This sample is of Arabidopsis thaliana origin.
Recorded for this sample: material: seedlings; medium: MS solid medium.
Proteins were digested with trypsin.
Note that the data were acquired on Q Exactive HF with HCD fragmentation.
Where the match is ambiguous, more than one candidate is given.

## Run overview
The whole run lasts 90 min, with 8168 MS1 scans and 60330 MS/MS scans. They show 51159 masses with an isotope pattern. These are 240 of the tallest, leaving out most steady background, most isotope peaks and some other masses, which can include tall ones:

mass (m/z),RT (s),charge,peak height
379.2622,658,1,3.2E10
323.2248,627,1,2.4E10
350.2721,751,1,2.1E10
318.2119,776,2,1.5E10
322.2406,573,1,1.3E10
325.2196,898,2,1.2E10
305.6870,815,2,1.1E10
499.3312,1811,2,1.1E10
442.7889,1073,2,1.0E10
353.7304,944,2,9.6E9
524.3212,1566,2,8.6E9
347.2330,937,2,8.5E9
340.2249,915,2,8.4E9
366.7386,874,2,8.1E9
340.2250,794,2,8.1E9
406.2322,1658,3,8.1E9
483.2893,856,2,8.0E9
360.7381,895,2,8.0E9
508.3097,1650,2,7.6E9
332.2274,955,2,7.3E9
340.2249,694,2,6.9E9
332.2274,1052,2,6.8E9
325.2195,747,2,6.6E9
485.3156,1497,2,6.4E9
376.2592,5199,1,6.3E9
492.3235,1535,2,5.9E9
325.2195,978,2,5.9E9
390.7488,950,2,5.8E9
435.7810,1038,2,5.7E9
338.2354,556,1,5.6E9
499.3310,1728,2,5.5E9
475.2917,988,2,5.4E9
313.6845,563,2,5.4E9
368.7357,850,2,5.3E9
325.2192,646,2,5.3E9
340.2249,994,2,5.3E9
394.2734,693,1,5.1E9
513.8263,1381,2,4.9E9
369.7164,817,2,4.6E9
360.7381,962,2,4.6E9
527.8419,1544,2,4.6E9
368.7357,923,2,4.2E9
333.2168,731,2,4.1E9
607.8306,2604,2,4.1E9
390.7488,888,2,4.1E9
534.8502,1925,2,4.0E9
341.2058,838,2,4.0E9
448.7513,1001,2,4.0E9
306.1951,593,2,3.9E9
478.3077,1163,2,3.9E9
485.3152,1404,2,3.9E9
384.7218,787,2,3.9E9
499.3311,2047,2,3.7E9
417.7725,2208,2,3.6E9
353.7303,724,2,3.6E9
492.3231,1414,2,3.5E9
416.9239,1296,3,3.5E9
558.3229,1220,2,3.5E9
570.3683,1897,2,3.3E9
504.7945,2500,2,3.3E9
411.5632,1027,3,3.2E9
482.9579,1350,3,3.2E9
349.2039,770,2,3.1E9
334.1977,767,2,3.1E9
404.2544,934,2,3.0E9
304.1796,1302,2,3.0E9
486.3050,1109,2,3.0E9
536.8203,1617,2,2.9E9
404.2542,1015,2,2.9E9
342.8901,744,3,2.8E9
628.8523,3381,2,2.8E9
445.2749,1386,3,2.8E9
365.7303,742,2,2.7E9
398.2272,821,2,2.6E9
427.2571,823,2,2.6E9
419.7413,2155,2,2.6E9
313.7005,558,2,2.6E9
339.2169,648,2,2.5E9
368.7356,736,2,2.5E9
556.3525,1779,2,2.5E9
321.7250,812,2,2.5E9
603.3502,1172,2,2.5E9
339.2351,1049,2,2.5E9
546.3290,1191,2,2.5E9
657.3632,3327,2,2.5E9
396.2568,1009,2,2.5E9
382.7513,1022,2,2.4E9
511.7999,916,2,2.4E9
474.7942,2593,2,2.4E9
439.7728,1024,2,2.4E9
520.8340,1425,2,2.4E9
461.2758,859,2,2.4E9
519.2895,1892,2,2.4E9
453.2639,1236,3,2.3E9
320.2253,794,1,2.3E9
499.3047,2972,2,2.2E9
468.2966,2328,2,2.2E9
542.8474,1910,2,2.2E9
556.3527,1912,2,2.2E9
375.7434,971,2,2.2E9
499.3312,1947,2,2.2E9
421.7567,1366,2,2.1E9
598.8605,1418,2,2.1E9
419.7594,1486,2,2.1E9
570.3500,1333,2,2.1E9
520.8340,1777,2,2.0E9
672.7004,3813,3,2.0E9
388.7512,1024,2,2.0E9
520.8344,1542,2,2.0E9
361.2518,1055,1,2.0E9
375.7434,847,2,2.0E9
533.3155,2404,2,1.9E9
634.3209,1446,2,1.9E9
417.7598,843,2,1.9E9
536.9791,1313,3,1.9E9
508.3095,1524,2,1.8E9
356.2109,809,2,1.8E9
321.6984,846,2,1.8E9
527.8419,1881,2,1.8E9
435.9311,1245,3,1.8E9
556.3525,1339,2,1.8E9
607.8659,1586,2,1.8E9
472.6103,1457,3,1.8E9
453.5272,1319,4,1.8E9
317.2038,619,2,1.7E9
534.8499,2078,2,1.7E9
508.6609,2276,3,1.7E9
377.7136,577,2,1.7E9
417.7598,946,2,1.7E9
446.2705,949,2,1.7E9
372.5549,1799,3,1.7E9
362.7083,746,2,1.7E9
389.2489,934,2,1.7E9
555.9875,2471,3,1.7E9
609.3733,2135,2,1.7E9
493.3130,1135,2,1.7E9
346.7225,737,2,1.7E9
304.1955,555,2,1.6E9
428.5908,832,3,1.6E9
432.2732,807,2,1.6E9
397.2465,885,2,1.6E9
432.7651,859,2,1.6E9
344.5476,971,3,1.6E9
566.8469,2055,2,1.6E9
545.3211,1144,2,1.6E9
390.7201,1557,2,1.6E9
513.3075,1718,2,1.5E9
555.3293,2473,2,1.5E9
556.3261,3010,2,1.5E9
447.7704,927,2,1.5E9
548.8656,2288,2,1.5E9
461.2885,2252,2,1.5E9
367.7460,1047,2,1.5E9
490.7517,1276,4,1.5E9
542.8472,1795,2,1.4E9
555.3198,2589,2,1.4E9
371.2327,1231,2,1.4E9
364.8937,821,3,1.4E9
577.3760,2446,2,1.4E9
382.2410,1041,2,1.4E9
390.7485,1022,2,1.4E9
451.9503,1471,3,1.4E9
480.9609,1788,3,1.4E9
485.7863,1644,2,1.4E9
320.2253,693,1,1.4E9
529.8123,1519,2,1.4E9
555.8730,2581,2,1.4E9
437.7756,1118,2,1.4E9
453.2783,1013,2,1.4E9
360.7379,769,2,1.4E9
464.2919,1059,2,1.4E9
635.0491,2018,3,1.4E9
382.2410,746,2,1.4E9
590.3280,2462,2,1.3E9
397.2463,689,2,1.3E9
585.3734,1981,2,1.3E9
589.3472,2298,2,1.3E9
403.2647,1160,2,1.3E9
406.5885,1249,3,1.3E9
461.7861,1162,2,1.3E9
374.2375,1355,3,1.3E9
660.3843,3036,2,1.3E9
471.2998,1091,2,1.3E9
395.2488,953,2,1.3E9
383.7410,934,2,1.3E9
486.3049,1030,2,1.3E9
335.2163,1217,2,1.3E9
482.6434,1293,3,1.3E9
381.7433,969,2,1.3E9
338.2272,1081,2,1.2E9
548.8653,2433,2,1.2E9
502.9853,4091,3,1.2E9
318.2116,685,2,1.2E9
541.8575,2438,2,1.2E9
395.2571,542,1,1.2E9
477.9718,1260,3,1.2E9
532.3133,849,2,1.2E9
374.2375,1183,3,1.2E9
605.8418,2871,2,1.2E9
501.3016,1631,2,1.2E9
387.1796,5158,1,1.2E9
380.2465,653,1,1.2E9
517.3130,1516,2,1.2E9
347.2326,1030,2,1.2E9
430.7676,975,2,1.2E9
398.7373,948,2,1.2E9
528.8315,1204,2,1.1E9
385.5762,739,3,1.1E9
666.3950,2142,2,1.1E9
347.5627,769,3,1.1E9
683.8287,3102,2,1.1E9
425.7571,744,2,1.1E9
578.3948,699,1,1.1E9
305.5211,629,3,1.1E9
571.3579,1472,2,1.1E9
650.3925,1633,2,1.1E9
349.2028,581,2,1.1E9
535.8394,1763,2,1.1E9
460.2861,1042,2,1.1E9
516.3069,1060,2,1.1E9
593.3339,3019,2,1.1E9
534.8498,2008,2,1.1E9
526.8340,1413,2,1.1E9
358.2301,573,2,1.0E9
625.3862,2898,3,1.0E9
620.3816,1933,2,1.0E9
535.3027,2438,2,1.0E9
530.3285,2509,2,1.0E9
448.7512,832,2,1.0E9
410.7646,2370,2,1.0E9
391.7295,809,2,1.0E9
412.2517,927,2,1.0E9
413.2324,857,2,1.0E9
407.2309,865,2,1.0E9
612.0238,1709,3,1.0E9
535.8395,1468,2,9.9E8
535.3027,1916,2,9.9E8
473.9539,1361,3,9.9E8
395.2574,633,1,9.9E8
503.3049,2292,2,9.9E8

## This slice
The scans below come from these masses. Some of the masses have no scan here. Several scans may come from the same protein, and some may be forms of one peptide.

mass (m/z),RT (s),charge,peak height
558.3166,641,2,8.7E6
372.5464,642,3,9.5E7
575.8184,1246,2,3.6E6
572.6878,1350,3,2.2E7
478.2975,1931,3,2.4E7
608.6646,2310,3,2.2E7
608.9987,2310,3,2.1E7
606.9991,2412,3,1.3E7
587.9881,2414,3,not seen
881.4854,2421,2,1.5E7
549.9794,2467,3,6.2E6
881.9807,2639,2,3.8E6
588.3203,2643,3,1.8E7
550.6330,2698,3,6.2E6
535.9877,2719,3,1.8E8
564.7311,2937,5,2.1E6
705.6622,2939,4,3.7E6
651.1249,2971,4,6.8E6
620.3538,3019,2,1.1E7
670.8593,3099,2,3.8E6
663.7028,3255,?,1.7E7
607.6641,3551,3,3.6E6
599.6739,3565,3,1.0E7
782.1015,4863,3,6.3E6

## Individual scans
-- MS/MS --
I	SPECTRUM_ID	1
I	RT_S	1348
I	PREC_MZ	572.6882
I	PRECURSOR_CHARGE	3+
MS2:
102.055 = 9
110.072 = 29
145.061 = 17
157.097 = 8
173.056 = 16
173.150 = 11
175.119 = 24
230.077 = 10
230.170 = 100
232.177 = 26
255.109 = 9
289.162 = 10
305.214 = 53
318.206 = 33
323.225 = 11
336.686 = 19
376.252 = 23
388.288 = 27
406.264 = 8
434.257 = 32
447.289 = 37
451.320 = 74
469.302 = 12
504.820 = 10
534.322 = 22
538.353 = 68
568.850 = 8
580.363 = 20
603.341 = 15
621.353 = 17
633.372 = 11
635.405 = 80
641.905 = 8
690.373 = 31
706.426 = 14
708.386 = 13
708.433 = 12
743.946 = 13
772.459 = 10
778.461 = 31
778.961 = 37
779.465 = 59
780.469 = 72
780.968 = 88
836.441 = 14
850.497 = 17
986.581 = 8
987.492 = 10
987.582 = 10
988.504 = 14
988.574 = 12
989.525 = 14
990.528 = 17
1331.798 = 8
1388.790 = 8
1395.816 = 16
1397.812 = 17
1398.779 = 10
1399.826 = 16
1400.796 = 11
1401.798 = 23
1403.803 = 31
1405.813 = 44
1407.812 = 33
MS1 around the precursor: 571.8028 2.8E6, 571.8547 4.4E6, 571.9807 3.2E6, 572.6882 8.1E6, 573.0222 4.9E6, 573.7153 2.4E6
Match: (tmtpro)-EK(tmtpro)AAQEK(tmtpro)
Estimated confidence: near certain
Protein: Eukaryotic peptide chain release factor GTP-binding subunit (AN1_LOCUS1942, A0A654EFW0)
Fragment assignments:
y_1: 451.320
y_2: 580.363
y_4: 779.465
y_5: 850.497
y_6++: 641.905
b_1: 434.257
b_3++: 469.302
b_4++: 504.820
b_5++: 568.850
b_6++: 633.372
a_1: 406.264
Imm-E: 102.055
whole tag: 305.214

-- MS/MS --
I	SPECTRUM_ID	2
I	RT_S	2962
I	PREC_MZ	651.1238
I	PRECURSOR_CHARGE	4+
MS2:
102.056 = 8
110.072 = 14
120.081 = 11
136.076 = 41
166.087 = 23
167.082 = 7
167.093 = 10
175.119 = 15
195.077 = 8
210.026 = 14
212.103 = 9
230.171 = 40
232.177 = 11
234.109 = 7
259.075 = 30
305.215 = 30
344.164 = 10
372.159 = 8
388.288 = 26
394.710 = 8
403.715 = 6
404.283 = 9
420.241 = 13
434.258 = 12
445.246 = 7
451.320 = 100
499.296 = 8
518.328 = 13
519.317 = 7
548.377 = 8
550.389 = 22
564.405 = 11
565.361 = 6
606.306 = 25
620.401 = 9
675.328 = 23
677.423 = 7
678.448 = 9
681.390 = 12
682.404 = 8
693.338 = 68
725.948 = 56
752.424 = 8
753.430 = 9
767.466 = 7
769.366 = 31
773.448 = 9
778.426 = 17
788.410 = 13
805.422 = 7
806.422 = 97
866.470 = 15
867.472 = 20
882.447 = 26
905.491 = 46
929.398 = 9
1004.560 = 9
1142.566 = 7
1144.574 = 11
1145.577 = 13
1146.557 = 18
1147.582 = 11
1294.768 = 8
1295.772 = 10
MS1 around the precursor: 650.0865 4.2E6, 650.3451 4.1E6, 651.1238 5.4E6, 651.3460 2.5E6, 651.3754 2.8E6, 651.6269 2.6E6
Match: (tmtpro)-EGDSLVVM(ox)PNK(tmtpro)EQVK(tmtpro)
Estimated confidence: near certain
Protein: Eukaryotic peptide chain release factor GTP-binding subunit (AN1_LOCUS1942, A0A654EFW0)
Fragment assignments:
y_1: 451.320
y_2: 550.389
y_3: 678.448
y_5++: 620.401
y_6++: 677.423
y_7++: 725.948
b_1: 434.258
b_3: 606.306
b_4: 693.338
b_5: 806.422
b_6: 905.491
b_7: 1004.560
b_4-H2O: 675.328
b_5-H2O: 788.410
a_5: 778.426
internal PN: 212.103
internal VM(ox)P: 344.164
internal PNK(tmtpro)E: 773.448
Imm-E: 102.056
whole tag: 305.215

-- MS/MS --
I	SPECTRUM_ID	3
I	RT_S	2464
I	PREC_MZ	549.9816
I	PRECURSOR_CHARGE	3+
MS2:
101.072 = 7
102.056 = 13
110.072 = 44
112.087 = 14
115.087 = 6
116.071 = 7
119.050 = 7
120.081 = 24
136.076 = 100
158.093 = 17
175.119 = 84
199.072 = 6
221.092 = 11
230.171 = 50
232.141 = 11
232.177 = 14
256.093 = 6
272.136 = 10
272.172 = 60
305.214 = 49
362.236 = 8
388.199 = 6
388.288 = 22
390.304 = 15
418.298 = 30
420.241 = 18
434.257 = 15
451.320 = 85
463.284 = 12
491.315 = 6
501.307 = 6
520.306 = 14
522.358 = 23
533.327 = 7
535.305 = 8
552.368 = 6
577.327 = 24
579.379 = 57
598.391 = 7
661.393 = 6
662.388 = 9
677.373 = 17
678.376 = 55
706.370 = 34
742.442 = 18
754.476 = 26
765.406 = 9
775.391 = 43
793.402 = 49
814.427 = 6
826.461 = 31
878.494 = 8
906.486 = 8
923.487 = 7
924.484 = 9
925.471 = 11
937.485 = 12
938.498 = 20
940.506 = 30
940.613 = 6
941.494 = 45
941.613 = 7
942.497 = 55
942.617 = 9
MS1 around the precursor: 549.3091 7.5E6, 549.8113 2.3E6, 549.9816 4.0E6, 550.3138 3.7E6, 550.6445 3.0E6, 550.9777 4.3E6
Match: (tmtpro)-GTGGESIYGAK(tmtpro)
Estimated confidence: near certain
Protein: Peptidyl-prolyl cis-trans isomerase CYP19-2 (CYP19-2, Q9SKQ0) (or a close relative)
Fragment assignments:
y_1: 451.320
y_2: 522.358
y_3: 579.379
y_4: 742.442
b_1: 362.236
b_2: 463.284
b_3: 520.306
b_4: 577.327
b_5: 706.370
b_6: 793.402
b_7: 906.486
b_6-H2O: 775.391
a_5: 678.376
a_6: 765.406
a_7: 878.494
Imm-E: 102.056
Imm-Y: 136.076
whole tag: 305.214

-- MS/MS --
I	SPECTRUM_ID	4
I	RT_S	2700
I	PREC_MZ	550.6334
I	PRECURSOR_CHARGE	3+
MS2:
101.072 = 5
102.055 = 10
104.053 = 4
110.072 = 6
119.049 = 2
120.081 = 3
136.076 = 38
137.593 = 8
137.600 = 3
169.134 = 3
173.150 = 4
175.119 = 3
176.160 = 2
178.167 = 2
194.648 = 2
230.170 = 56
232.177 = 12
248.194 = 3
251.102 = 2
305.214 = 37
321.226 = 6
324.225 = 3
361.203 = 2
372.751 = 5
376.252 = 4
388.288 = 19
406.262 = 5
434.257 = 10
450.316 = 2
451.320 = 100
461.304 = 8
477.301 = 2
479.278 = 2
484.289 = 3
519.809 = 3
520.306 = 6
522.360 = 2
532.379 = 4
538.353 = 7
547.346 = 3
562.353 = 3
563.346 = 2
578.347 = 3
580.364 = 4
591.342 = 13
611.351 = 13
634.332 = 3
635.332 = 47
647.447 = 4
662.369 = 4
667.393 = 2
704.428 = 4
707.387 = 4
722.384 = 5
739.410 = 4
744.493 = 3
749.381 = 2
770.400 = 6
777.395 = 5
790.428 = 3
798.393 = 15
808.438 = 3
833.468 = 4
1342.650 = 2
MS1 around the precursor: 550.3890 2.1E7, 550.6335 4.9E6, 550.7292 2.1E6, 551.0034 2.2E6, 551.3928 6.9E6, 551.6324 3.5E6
Match: (tmtpro)-TNDYLQC(cam)K(tmtpro)
Estimated confidence: near certain
Protein: Small ribosomal subunit protein mS79 (rPPR3b) (At3g13160, Q9LK57)
Fragment assignments:
y_1: 451.320
y_2: 611.351
y_3: 739.410
b_1: 406.262
b_2: 520.306
b_3: 635.332
b_4: 798.393
y_3-NH3: 722.384
a_4: 770.400
Imm-Q: 101.072
Imm-Y: 136.076
whole tag: 305.214

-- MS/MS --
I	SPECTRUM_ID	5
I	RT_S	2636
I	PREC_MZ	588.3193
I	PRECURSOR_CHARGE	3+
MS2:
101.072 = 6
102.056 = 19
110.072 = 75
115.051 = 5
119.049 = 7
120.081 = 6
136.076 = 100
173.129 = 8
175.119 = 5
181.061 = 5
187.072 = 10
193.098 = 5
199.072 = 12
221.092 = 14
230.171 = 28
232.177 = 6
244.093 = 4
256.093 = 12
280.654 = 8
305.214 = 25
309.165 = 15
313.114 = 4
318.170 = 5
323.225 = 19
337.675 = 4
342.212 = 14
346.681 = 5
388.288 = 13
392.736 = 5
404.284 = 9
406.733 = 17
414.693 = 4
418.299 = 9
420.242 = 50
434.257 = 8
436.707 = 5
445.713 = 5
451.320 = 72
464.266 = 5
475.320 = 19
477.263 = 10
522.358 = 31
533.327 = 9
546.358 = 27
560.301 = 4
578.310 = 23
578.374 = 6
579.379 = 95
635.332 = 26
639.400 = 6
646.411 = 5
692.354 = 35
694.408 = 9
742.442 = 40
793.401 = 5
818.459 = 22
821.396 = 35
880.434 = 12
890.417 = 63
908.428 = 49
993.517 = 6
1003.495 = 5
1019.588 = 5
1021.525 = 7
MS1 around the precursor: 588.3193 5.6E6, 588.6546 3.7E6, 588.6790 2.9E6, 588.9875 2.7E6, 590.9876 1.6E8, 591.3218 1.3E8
Against scan 3, this peptide measures about 115.01 Da heavier. Recurring here: that scan's y_1, y_2, y_3 and y_4. Moved by the same mass: that scan's b_2 to 578.310 (b_3 here), b_3 to 635.332 (b_4 here), b_4 to 692.354 (b_5 here), b_5 to 821.396 (b_6 here), b_6 to 908.428 (b_7 here).
Match: (tmtpro)-N(deam)GTGGESIYGAK(tmtpro)
Estimated confidence: near certain
Protein: Peptidyl-prolyl cis-trans isomerase CYP19-2 (CYP19-2, Q9SKQ0) (or a close relative)
Fragment assignments:
y_1: 451.320
y_2: 522.358
y_3: 579.379
y_4: 742.442
b_1: 420.242
b_2: 477.263
b_3: 578.310
b_4: 635.332
b_5: 692.354
b_6: 821.396
b_7: 908.428
b_3-H2O: 560.301
b_7-H2O: 890.417
b_8-H2O: 1003.495
a_6: 793.401
a_7: 880.434
internal GG: 115.051
internal GE: 187.072
internal YG-CO: 193.098
internal YG: 221.092
internal GGE: 244.093
Imm-E: 102.056
Imm-Y: 136.076
whole tag: 305.214

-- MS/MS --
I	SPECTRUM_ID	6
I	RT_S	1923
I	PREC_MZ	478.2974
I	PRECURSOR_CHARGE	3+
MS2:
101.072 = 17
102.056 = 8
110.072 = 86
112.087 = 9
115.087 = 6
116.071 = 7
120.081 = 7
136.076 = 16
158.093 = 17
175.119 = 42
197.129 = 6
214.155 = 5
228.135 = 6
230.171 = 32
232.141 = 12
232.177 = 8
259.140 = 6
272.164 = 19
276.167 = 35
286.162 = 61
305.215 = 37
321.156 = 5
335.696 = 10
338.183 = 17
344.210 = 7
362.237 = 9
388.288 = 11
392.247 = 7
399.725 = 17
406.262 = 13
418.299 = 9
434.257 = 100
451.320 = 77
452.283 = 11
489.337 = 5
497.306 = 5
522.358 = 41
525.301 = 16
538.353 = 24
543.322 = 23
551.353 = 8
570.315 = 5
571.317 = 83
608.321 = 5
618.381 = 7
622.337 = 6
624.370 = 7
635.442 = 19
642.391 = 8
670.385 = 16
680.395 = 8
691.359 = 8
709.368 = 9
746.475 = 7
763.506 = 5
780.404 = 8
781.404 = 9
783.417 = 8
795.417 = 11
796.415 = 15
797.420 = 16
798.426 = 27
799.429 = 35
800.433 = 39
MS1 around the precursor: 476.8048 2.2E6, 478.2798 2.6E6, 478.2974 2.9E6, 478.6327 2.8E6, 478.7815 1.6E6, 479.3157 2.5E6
Match: (tmtpro)-EHVQLAK(tmtpro)
Estimated confidence: near certain
Protein: Eukaryotic peptide chain release factor GTP-binding subunit (AN1_LOCUS1942, A0A654EFW0)
Fragment assignments:
y_1: 451.320
y_2: 522.358
y_3: 635.442
y_4: 763.506
b_1: 434.257
b_2: 571.317
b_2++: 286.162
b_3: 670.385
b_3++: 335.696
b_4++: 399.725
y_4-NH3: 746.475
a_1: 406.262
a_2: 543.322
a_3: 642.391
internal VQ: 228.135
Imm-Q: 101.072
Imm-E: 102.056
Imm-H: 110.072
whole tag: 305.215

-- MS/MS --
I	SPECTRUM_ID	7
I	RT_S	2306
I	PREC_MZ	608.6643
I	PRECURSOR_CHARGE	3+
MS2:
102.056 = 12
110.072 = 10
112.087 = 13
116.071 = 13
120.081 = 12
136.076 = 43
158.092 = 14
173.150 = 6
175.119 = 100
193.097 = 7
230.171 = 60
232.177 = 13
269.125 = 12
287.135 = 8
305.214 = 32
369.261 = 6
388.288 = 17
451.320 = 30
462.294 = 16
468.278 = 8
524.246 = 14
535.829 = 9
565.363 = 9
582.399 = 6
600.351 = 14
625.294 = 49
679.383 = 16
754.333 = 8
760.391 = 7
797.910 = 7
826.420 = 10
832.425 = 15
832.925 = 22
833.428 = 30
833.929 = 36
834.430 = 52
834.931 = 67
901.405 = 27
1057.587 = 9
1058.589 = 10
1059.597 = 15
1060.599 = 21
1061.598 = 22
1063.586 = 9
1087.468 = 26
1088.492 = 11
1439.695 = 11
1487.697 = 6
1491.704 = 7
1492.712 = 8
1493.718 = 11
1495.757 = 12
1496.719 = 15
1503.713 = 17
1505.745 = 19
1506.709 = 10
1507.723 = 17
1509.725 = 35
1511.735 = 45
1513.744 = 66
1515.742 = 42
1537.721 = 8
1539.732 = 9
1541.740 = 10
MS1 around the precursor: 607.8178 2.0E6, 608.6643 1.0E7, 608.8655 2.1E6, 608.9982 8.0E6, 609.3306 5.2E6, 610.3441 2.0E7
Match: (tmtpro)-K(tmtpro)GEFETGYER
Estimated confidence: near certain
Protein: Eukaryotic peptide chain release factor GTP-binding subunit (AN1_LOCUS1942, A0A654EFW0)
Fragment assignments:
y_1: 175.119
y_4: 524.246
y_5: 625.294
y_6: 754.333
y_7: 901.405
y_9: 1087.468
b_1++: 369.261
b_3++: 462.294
b_4++: 535.829
b_5++: 600.351
b_7++: 679.383
y_1-NH3: 158.092
y_2-NH3: 287.135
Imm-E: 102.056
Imm-R-NH3: 112.087
Imm-F: 120.081
Imm-Y: 136.076
whole tag: 305.214

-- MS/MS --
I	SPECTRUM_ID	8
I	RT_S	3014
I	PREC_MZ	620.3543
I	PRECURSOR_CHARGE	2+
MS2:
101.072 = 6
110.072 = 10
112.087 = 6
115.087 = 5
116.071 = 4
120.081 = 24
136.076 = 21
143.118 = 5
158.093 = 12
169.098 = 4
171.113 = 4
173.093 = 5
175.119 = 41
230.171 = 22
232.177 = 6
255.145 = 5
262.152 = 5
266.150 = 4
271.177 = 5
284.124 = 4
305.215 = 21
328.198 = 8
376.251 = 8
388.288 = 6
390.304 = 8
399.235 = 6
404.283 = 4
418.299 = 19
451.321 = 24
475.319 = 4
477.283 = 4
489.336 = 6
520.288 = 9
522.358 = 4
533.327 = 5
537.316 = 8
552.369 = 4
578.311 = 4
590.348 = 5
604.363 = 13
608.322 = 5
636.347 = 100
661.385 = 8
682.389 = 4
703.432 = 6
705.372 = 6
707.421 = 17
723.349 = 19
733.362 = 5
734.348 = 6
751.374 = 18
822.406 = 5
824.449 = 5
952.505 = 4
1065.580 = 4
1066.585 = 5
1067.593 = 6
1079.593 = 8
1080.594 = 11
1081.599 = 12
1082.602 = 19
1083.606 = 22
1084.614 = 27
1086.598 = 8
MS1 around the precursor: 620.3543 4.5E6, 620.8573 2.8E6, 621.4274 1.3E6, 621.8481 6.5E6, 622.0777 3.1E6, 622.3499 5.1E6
Match: (tmtpro)-LAN(deam)GYAGLR
Estimated confidence: near certain
Protein: F3L24.22 protein (F3L24.22, Q9SR28)
Fragment assignments:
y_1: 175.119
y_6: 636.347
y_7: 751.374
y_8: 822.406
b_1: 418.299
b_2: 489.336
b_3: 604.363
b_4: 661.385
b_5: 824.449
b_7: 952.505
y_1-NH3: 158.093
y_2-NH3: 271.177
y_3-NH3: 328.198
y_4-NH3: 399.235
y_7-NH3: 734.348
a_1: 390.304
internal GL-CO: 143.118
internal GL: 171.113
Imm-R-NH3: 112.087
Imm-Y: 136.076
whole tag: 305.215

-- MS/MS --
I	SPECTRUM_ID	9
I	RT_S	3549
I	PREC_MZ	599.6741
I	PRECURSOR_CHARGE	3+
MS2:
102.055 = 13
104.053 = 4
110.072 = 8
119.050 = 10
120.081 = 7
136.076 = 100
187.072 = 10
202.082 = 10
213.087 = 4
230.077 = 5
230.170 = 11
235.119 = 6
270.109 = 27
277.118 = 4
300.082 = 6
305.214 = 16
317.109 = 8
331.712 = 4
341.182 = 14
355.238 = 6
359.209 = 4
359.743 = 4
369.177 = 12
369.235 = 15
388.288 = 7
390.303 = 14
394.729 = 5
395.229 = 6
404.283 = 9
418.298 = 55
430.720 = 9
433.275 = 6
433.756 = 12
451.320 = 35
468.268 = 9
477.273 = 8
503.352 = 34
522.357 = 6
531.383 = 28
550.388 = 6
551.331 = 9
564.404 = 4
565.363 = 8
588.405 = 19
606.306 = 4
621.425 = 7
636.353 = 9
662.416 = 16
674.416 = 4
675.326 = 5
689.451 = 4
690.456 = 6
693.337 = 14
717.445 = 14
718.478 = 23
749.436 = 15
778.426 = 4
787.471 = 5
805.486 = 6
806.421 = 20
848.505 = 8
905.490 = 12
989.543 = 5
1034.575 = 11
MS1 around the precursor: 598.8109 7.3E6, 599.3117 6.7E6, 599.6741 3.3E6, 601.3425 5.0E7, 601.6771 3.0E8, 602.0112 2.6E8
Against scan 2, the neutral mass is about 804.47 Da lighter. Shared peaks include scan 2's b_3, b_4, b_5, b_6 and y_1.
Match: (tmtpro)-EGDSLVVMPNK(tmtpro)
Estimated confidence: near certain
Protein: Eukaryotic peptide chain release factor GTP-binding subunit (AN1_LOCUS1942, A0A654EFW0)
Fragment assignments:
y_1: 451.320
y_2: 565.363
y_3: 662.416
y_3++: 331.712
b_3: 606.306
b_4: 693.337
b_5: 806.421
b_6: 905.490
b_4-H2O: 675.326
a_5: 778.426
Imm-E: 102.055
Imm-M: 104.053
whole tag: 305.214

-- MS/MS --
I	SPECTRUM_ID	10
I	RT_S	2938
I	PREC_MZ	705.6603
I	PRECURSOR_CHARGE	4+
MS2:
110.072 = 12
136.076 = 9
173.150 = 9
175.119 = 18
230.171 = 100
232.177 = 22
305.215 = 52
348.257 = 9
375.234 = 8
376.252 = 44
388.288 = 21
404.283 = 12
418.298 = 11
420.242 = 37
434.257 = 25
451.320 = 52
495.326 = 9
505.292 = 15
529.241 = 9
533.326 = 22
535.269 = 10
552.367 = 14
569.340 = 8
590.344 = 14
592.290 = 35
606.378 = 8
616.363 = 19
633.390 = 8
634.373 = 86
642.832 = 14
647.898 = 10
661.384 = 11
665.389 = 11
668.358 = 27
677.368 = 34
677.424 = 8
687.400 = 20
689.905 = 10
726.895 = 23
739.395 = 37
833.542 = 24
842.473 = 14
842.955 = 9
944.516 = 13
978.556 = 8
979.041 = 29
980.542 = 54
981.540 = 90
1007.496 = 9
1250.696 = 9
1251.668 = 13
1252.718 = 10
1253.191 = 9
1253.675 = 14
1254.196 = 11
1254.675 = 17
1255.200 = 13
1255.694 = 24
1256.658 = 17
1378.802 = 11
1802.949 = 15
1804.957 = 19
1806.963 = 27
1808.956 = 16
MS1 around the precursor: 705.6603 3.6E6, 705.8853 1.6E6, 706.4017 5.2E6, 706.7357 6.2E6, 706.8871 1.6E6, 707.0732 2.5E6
Match: (tmtpro)-AAK(tmtpro)EEAEDVAEANK(tmtpro)K(tmtpro)
Estimated confidence: very likely
Protein: Eukaryotic peptide chain release factor GTP-binding subunit (AN1_LOCUS1942, A0A654EFW0)
Fragment assignments:
y_1: 451.320
b_1: 376.252
b_5++: 569.340
b_8++: 726.895
b_12-H2O: 1804.957
a_1: 348.257
whole tag: 305.215
Probably co-isolated: (tmtpro)-EAYAPYERPALTK(tmtpro) [z=3] - b_2 505.292, y_2 552.367, b_3 668.358, b_4 739.395, y_5 833.542, y_9 1378.802

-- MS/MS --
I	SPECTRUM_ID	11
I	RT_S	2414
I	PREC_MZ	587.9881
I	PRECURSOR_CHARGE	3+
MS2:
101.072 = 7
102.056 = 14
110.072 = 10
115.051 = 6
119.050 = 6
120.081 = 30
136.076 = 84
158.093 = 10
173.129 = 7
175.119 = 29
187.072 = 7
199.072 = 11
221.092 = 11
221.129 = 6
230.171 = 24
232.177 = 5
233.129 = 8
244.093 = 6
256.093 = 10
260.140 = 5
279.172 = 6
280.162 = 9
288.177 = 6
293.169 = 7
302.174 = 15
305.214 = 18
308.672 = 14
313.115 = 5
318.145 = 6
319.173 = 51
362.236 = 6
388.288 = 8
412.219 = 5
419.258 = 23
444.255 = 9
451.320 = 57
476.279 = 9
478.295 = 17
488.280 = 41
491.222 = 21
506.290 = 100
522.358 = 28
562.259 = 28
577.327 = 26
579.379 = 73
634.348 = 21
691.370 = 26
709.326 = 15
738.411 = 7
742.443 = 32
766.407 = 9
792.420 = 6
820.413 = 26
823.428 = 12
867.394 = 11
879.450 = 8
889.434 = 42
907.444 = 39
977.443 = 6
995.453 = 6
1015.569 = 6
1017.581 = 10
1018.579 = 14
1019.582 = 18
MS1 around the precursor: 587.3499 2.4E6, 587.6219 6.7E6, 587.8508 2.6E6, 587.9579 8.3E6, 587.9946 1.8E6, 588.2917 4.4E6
Compared with scan 5, this peptide measures about 0.99 Da lighter. Shared peaks include that scan's y_1, y_2, y_3 and y_4. Moved by the same mass: that scan's b_1 to 419.258, b_2 to 476.279, b_3 to 577.327, b_4 to 634.348, b_5 to 691.370.
Match: (tmtpro)-NGTGGESIYGAK(tmtpro)
Estimated confidence: very likely
Protein: Peptidyl-prolyl cis-trans isomerase CYP19-2 (CYP19-2, Q9SKQ0) (or a close relative)
Fragment assignments:
y_1: 451.320
y_2: 522.358
y_3: 579.379
y_4: 742.443
b_1: 419.258
b_2: 476.279
b_3: 577.327
b_4: 634.348
b_5: 691.370
b_6: 820.413
b_7: 907.444
b_7-H2O: 889.434
a_6: 792.420
a_7: 879.450
internal GG: 115.051
internal GE: 187.072
internal YG: 221.092
internal GGE: 244.093
Imm-E: 102.056
Imm-Y: 136.076
whole tag: 305.214

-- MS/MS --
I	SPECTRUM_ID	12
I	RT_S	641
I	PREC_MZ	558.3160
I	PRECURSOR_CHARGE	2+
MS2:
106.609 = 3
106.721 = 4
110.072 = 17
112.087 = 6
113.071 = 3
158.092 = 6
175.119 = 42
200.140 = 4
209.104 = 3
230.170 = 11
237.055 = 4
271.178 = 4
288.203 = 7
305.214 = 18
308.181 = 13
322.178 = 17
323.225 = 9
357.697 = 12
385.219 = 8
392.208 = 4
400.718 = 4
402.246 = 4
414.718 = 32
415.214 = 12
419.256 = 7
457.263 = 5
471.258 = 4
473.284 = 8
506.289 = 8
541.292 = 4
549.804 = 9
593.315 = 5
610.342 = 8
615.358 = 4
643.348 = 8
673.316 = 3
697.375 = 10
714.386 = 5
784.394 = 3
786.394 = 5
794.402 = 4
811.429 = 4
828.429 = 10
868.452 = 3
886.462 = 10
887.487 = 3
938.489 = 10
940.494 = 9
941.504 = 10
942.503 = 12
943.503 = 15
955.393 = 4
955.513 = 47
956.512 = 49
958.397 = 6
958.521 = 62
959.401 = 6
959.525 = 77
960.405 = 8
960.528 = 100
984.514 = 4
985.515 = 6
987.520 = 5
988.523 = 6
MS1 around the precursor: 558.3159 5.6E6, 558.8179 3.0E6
Match: (tmtpro)-NSHANIR
Estimated confidence: near certain
Protein: F3L24.22 protein (F3L24.22, Q9SR28)
Fragment assignments:
y_1: 175.119
y_2: 288.203
y_3: 402.246
y_4: 473.284
y_5: 610.342
y_6: 697.375
b_1: 419.256
b_2: 506.289
b_3: 643.348
b_4: 714.386
b_4++: 357.697
b_5: 828.429
b_5++: 414.718
b_6: 941.504
b_6++: 471.258
y_1-NH3: 158.092
y_2-NH3: 271.178
y_3-NH3: 385.219
y_5-NH3: 593.315
a_3: 615.358
precursor-NH3++: 549.804
Imm-H: 110.072
Imm-R-NH3: 112.087
whole tag: 305.214

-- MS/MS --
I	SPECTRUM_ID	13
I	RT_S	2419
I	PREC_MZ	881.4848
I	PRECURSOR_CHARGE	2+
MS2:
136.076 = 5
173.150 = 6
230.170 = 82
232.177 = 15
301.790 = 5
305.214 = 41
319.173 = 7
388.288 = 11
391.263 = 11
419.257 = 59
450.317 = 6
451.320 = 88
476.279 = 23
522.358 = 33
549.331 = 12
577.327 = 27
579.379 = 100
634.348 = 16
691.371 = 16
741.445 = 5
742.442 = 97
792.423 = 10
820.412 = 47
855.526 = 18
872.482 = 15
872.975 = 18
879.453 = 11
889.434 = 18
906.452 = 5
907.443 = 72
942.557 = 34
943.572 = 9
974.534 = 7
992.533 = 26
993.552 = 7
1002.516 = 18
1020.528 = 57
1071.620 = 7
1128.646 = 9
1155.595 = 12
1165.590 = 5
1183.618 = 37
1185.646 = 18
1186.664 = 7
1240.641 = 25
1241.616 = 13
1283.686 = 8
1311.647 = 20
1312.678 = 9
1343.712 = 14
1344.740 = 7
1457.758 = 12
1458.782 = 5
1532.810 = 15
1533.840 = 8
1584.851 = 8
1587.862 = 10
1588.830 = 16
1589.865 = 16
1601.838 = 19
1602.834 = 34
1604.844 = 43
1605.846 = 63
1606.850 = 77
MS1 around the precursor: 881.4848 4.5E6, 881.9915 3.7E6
Same neutral mass as scan 11, at another charge and at about the same time. The peaks in common include that scan's b_4, b_5, b_6, b_7, y_1, y_2, y_3 and y_4.
Match: (tmtpro)-NGTGGESIYGAK(tmtpro)
Estimated confidence: near certain
Protein: Peptidyl-prolyl cis-trans isomerase CYP19-2 (CYP19-2, Q9SKQ0) (or a close relative)
Fragment assignments:
y_1: 451.320
y_2: 522.358
y_3: 579.379
y_4: 742.442
y_5: 855.526
y_6: 942.557
y_9: 1185.646
y_11: 1343.712
b_1: 419.257
b_2: 476.279
b_3: 577.327
b_4: 634.348
b_5: 691.371
b_6: 820.412
b_7: 907.443
b_8: 1020.528
b_11: 1311.647
b_7-H2O: 889.434
b_8-H2O: 1002.516
b_9-H2O: 1165.590
a_1: 391.263
a_3: 549.331
a_7: 879.453
a_8: 992.533
precursor-H2O++: 872.482
precursor-NH3++: 872.975
Imm-Y: 136.076
whole tag: 305.214

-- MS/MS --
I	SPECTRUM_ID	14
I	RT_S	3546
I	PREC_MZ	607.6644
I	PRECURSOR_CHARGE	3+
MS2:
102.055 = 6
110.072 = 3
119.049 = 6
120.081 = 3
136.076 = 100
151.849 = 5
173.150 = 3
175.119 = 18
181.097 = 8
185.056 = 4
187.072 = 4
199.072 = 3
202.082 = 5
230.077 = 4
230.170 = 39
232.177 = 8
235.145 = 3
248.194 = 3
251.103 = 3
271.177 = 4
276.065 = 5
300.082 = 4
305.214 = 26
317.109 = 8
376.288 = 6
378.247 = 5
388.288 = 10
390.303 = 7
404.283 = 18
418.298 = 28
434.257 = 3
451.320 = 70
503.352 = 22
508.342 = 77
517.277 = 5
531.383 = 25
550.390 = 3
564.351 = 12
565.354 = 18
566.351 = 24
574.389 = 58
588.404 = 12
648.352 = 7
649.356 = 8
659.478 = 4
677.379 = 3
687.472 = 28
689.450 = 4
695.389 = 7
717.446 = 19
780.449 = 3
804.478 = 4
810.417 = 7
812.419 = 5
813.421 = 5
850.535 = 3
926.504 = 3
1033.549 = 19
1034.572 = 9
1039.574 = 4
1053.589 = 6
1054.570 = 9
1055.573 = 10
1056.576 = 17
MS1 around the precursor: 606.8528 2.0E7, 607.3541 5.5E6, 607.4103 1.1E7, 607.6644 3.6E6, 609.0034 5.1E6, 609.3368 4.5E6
Match: (tmtpro)-VVAIYC(cam)DEDK(tmtpro) picked at isotope +1
Estimated confidence: near certain
Protein: Eukaryotic peptide chain release factor GTP-binding subunit (AN1_LOCUS1942, A0A654EFW0)
Fragment assignments:
y_1: 451.320
y_2: 566.351
y_3: 695.389
y_4: 810.417
b_1: 404.283
b_2: 503.352
b_3: 574.389
b_4: 687.472
b_5: 850.535
y_3-H2O: 677.379
a_1: 376.288
a_4: 659.478
internal C(cam)D: 276.065
Imm-E: 102.055
Imm-Y: 136.076
whole tag: 305.214

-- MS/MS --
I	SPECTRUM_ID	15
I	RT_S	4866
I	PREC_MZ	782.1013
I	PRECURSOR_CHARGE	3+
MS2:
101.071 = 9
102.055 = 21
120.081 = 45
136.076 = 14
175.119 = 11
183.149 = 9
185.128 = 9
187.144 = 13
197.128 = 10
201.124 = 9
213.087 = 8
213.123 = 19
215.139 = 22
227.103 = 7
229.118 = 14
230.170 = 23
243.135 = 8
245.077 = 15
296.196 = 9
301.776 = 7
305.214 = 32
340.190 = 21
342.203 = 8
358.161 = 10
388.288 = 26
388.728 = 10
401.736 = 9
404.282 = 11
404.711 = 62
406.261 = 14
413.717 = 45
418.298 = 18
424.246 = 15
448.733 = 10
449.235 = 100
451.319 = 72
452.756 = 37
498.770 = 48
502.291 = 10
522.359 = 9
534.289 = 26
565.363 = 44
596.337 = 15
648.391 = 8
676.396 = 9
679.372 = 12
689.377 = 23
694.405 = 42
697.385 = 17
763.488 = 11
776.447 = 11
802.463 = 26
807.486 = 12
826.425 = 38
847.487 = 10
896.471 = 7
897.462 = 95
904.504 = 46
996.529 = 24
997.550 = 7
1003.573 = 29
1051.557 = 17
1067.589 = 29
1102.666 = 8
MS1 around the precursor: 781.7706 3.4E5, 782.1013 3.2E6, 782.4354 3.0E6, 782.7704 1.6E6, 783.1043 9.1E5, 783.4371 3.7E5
Match: (tmtpro)-GSFTEAVALIDEIENK(tmtpro)
Estimated confidence: near certain
Protein: Small ribosomal subunit protein mS79 (rPPR3b) (At3g13160, Q9LK57)
Fragment assignments:
y_1: 451.319
y_2: 565.363
y_3: 694.405
y_4: 807.486
y_6: 1051.557
b_3: 596.337
b_4: 697.385
b_5: 826.425
b_6: 897.462
b_7: 996.529
y_3-H2O: 676.396
b_4-H2O: 679.372
internal LID: 342.203
internal IDE: 358.161
Imm-E: 102.055
Imm-F: 120.081
whole tag: 305.214

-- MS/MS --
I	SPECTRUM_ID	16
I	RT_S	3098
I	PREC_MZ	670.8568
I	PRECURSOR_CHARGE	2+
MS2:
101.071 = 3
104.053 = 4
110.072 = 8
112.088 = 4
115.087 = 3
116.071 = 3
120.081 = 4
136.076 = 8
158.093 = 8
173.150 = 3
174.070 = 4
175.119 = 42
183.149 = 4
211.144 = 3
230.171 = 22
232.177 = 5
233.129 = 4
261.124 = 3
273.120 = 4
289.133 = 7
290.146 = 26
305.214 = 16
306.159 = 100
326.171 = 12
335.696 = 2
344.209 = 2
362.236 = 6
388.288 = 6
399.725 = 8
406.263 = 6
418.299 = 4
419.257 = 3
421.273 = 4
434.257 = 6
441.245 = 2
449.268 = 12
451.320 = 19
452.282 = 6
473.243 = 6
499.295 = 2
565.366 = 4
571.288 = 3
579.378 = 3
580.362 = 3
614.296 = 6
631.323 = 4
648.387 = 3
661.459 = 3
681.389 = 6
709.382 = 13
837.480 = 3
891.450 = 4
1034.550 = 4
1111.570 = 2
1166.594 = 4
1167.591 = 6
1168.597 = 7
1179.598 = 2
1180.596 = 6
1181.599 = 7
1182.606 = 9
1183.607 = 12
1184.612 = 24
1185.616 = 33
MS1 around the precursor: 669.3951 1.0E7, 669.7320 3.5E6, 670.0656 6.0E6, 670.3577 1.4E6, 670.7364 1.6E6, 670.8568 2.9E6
Match: (tmtpro)-FLSGQVDDR
Estimated confidence: near certain
Protein: Eukaryotic peptide chain release factor GTP-binding subunit (AN1_LOCUS1942, A0A654EFW0)
Fragment assignments:
y_1: 175.119
y_2: 290.146
b_1: 452.282
b_2: 565.366
b_5: 837.480
b_8: 1166.594
y_1-NH3: 158.093
y_2-NH3: 273.120
y_5-H2O: 614.296
b_7-NH3: 1034.550
Imm-Q: 101.071
Imm-R-NH3: 112.088
Imm-F: 120.081
whole tag: 305.214

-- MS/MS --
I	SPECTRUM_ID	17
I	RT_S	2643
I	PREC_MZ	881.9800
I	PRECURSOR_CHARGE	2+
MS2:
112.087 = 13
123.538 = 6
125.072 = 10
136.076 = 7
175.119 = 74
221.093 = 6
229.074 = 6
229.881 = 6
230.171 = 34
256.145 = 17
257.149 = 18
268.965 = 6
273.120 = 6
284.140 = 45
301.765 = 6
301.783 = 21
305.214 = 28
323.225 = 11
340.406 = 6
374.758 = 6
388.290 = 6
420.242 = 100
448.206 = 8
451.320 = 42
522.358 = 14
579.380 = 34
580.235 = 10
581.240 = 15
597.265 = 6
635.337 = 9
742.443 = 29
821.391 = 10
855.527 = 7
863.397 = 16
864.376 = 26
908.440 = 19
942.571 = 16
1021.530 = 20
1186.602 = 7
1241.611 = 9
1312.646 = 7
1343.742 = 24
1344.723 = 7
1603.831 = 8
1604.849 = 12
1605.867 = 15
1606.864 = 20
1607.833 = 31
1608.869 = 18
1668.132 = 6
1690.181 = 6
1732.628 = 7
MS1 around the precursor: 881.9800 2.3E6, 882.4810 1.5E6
The same neutral mass as scan 5, in a different charge state and at about the same time. The peaks in common include scan 5's b_1, b_4, b_6, b_7, y_1, y_2, y_3 and y_4.
Match: (tmtpro)-N(deam)GTGGESIYGAK(tmtpro)
Estimated confidence: near certain
Protein: Peptidyl-prolyl cis-trans isomerase CYP19-2 (CYP19-2, Q9SKQ0) (or a close relative)
Fragment assignments:
y_1: 451.320
y_2: 522.358
y_3: 579.380
y_4: 742.443
y_5: 855.527
y_6: 942.571
b_1: 420.242
b_4: 635.337
b_6: 821.391
b_7: 908.440
b_8: 1021.530
b_10: 1241.611
b_11: 1312.646
internal GTGG: 273.120
Imm-Y: 136.076
whole tag: 305.214

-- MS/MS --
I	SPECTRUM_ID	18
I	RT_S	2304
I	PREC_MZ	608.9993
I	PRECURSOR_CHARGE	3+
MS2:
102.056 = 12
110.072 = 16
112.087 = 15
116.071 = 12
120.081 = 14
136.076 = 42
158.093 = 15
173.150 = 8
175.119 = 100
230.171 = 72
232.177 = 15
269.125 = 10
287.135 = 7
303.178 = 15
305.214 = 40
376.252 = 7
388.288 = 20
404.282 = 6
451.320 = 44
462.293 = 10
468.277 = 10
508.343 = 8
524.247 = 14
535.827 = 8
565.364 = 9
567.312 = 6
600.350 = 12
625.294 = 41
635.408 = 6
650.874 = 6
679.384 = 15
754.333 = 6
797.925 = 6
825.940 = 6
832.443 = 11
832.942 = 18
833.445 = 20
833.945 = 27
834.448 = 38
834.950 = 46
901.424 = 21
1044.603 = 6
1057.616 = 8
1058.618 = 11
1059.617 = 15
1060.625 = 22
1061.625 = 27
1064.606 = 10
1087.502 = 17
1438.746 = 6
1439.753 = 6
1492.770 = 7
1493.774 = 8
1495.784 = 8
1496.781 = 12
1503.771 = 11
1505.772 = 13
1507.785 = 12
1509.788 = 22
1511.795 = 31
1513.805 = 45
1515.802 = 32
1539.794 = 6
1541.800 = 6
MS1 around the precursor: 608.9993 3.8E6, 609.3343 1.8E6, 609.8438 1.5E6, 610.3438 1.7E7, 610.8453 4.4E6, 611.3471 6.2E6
Match: (tmtpro)-K(tmtpro)GEFETGYER picked at isotope +1
Estimated confidence: near certain
Protein: Eukaryotic peptide chain release factor GTP-binding subunit (AN1_LOCUS1942, A0A654EFW0)
Fragment assignments:
y_1: 175.119
y_4: 524.247
y_5: 625.294
y_6: 754.333
b_3++: 462.293
b_4++: 535.827
b_5++: 600.350
b_6++: 650.874
b_7++: 679.384
y_1-NH3: 158.093
y_2-NH3: 287.135
Imm-E: 102.056
Imm-R-NH3: 112.087
Imm-F: 120.081
Imm-Y: 136.076
whole tag: 305.214

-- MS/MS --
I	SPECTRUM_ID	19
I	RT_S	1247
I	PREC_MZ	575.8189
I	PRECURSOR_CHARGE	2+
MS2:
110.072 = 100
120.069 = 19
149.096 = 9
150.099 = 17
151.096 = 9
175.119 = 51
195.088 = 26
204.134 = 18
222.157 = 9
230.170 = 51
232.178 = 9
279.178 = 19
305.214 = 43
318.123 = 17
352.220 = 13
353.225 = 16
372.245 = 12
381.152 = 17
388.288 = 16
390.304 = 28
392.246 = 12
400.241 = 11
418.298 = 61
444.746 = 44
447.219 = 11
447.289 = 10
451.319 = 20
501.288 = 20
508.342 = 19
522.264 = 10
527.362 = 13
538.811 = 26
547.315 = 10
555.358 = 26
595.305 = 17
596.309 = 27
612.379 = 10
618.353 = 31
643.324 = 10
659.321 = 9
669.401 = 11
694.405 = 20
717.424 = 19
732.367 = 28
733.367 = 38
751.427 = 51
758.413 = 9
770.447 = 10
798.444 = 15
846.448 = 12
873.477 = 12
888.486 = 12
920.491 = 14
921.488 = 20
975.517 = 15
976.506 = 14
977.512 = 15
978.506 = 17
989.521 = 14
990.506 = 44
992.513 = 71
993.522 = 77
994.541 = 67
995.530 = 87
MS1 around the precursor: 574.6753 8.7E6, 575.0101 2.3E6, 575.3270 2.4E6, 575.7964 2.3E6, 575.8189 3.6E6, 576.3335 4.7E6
Match: (tmtpro)-NGAAVVC(cam)R
Estimated confidence: very likely
Protein: Eukaryotic peptide chain release factor GTP-binding subunit (AN1_LOCUS1942, A0A654EFW0)
Fragment assignments:
y_1: 175.119
b_3: 547.315
b_4: 618.353
b_5: 717.424
y_2-NH3: 318.123
whole tag: 305.214

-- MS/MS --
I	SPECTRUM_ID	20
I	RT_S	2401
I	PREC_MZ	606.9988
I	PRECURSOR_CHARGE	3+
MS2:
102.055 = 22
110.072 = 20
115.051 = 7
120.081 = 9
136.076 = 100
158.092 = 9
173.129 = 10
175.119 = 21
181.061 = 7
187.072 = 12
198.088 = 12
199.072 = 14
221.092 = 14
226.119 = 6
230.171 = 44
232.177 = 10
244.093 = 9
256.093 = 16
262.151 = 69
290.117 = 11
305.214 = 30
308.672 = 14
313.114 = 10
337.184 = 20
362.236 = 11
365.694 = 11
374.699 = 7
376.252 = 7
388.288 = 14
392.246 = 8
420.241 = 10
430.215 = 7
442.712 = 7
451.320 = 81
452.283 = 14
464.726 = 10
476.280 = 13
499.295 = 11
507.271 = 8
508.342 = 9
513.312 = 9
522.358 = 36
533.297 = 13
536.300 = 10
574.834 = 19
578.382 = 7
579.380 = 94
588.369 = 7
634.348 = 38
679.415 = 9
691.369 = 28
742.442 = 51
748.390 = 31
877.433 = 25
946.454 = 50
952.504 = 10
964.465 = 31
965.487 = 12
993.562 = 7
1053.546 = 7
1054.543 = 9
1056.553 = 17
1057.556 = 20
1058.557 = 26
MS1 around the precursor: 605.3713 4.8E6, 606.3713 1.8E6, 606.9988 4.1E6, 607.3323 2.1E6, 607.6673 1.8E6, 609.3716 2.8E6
Compared with scan 13, the neutral mass is about 57.02 Da heavier. Recurring here: scan 13's y_1, y_2, y_3 and y_4. Moved by the same mass: that scan's b_1 to 476.280 (b_2 here), b_2 to 533.297 (b_3 here), b_3 to 634.348 (b_4 here), b_4 to 691.369 (b_5 here), b_5 to 748.390 (b_6 here).
Match: (tmtpro)-GNGTGGESIYGAK(tmtpro)
Estimated confidence: near certain
Protein: Peptidyl-prolyl cis-trans isomerase CYP19-2 (CYP19-2, Q9SKQ0)
Fragment assignments:
y_1: 451.320
y_2: 522.358
y_3: 579.380
y_4: 742.442
y_7++: 536.300
b_1: 362.236
b_2: 476.280
b_3: 533.297
b_4: 634.348
b_5: 691.369
b_6: 748.390
b_7: 877.433
b_8: 964.465
b_8-H2O: 946.454
internal GG: 115.051
internal GE: 187.072
internal YG: 221.092
internal GGE: 244.093
Imm-E: 102.055
Imm-Y: 136.076
whole tag: 305.214

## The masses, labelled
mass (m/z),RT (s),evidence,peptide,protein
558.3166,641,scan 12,(tmtpro)-NSHANIR,F3L24.22
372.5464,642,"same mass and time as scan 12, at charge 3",(tmtpro)-NSHANIR,F3L24.22
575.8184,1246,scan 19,(tmtpro)-NGAAVVC(cam)R,Eukaryotic peptide chain release factor GTP-binding subunit (A0A654EFW0)
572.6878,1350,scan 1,(tmtpro)-EK(tmtpro)AAQEK(tmtpro),Eukaryotic peptide chain release factor GTP-binding subunit (A0A654EFW0)
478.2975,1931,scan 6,(tmtpro)-EHVQLAK(tmtpro),Eukaryotic peptide chain release factor GTP-binding subunit (A0A654EFW0)
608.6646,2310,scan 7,(tmtpro)-K(tmtpro)GEFETGYER,Eukaryotic peptide chain release factor GTP-binding subunit (A0A654EFW0)
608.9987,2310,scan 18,(tmtpro)-K(tmtpro)GEFETGYER picked at isotope +1,Eukaryotic peptide chain release factor GTP-binding subunit (A0A654EFW0)
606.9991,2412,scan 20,(tmtpro)-GNGTGGESIYGAK(tmtpro),CYP19-2
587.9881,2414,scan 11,(tmtpro)-NGTGGESIYGAK(tmtpro),CYP19-2 (or a close relative)
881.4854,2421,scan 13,(tmtpro)-NGTGGESIYGAK(tmtpro),CYP19-2 (or a close relative)
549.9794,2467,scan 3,(tmtpro)-GTGGESIYGAK(tmtpro),CYP19-2 (or a close relative)
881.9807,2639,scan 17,(tmtpro)-N(deam)GTGGESIYGAK(tmtpro),CYP19-2 (or a close relative)
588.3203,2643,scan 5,(tmtpro)-N(deam)GTGGESIYGAK(tmtpro),CYP19-2 (or a close relative)
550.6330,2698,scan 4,(tmtpro)-TNDYLQC(cam)K(tmtpro),At3g13160
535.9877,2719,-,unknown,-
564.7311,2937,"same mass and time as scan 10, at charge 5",(tmtpro)-AAK(tmtpro)EEAEDVAEANK(tmtpro)K(tmtpro),Eukaryotic peptide chain release factor GTP-binding subunit (A0A654EFW0)
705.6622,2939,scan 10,(tmtpro)-AAK(tmtpro)EEAEDVAEANK(tmtpro)K(tmtpro),Eukaryotic peptide chain release factor GTP-binding subunit (A0A654EFW0)
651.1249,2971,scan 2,(tmtpro)-EGDSLVVM(ox)PNK(tmtpro)EQVK(tmtpro),Eukaryotic peptide chain release factor GTP-binding subunit (A0A654EFW0)
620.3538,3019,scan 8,(tmtpro)-LAN(deam)GYAGLR,F3L24.22
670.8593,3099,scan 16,(tmtpro)-FLSGQVDDR,Eukaryotic peptide chain release factor GTP-binding subunit (A0A654EFW0)
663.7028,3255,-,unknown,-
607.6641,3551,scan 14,(tmtpro)-VVAIYC(cam)DEDK(tmtpro) picked at isotope +1,Eukaryotic peptide chain release factor GTP-binding subunit (A0A654EFW0)
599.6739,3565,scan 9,(tmtpro)-EGDSLVVMPNK(tmtpro),Eukaryotic peptide chain release factor GTP-binding subunit (A0A654EFW0)
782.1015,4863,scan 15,(tmtpro)-GSFTEAVALIDEIENK(tmtpro),At3g13160

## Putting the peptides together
- Scans 1, 2, 6, 7, 9, 10, 14, 16, 18 and 19: 9 peptides of Eukaryotic peptide chain release factor GTP-binding subunit (AN1_LOCUS1942, A0A654EFW0). These scans cover residues 98-119, 143-151, 234-243, 249-255, 377-401 and 500-507 of its 552 residues.
- Scans 3, 5, 11, 13, 17 and 20: 3 peptides of Peptidyl-prolyl cis-trans isomerase CYP19-2 (CYP19-2, Q9SKQ0). These scans cover residues 78-90 of its 174 residues. 2 of the peptides could also come from a close relative.
- Scans 4 and 15: 2 peptides of Small ribosomal subunit protein mS79 (rPPR3b) (At3g13160, Q9LK57). These scans cover residues 191-206 and 380-387 of its 394 residues.
- Scans 8 and 12: 2 peptides of F3L24.22 protein (F3L24.22, Q9SR28). These scans cover residues 134-140 and 206-214 of its 387 residues.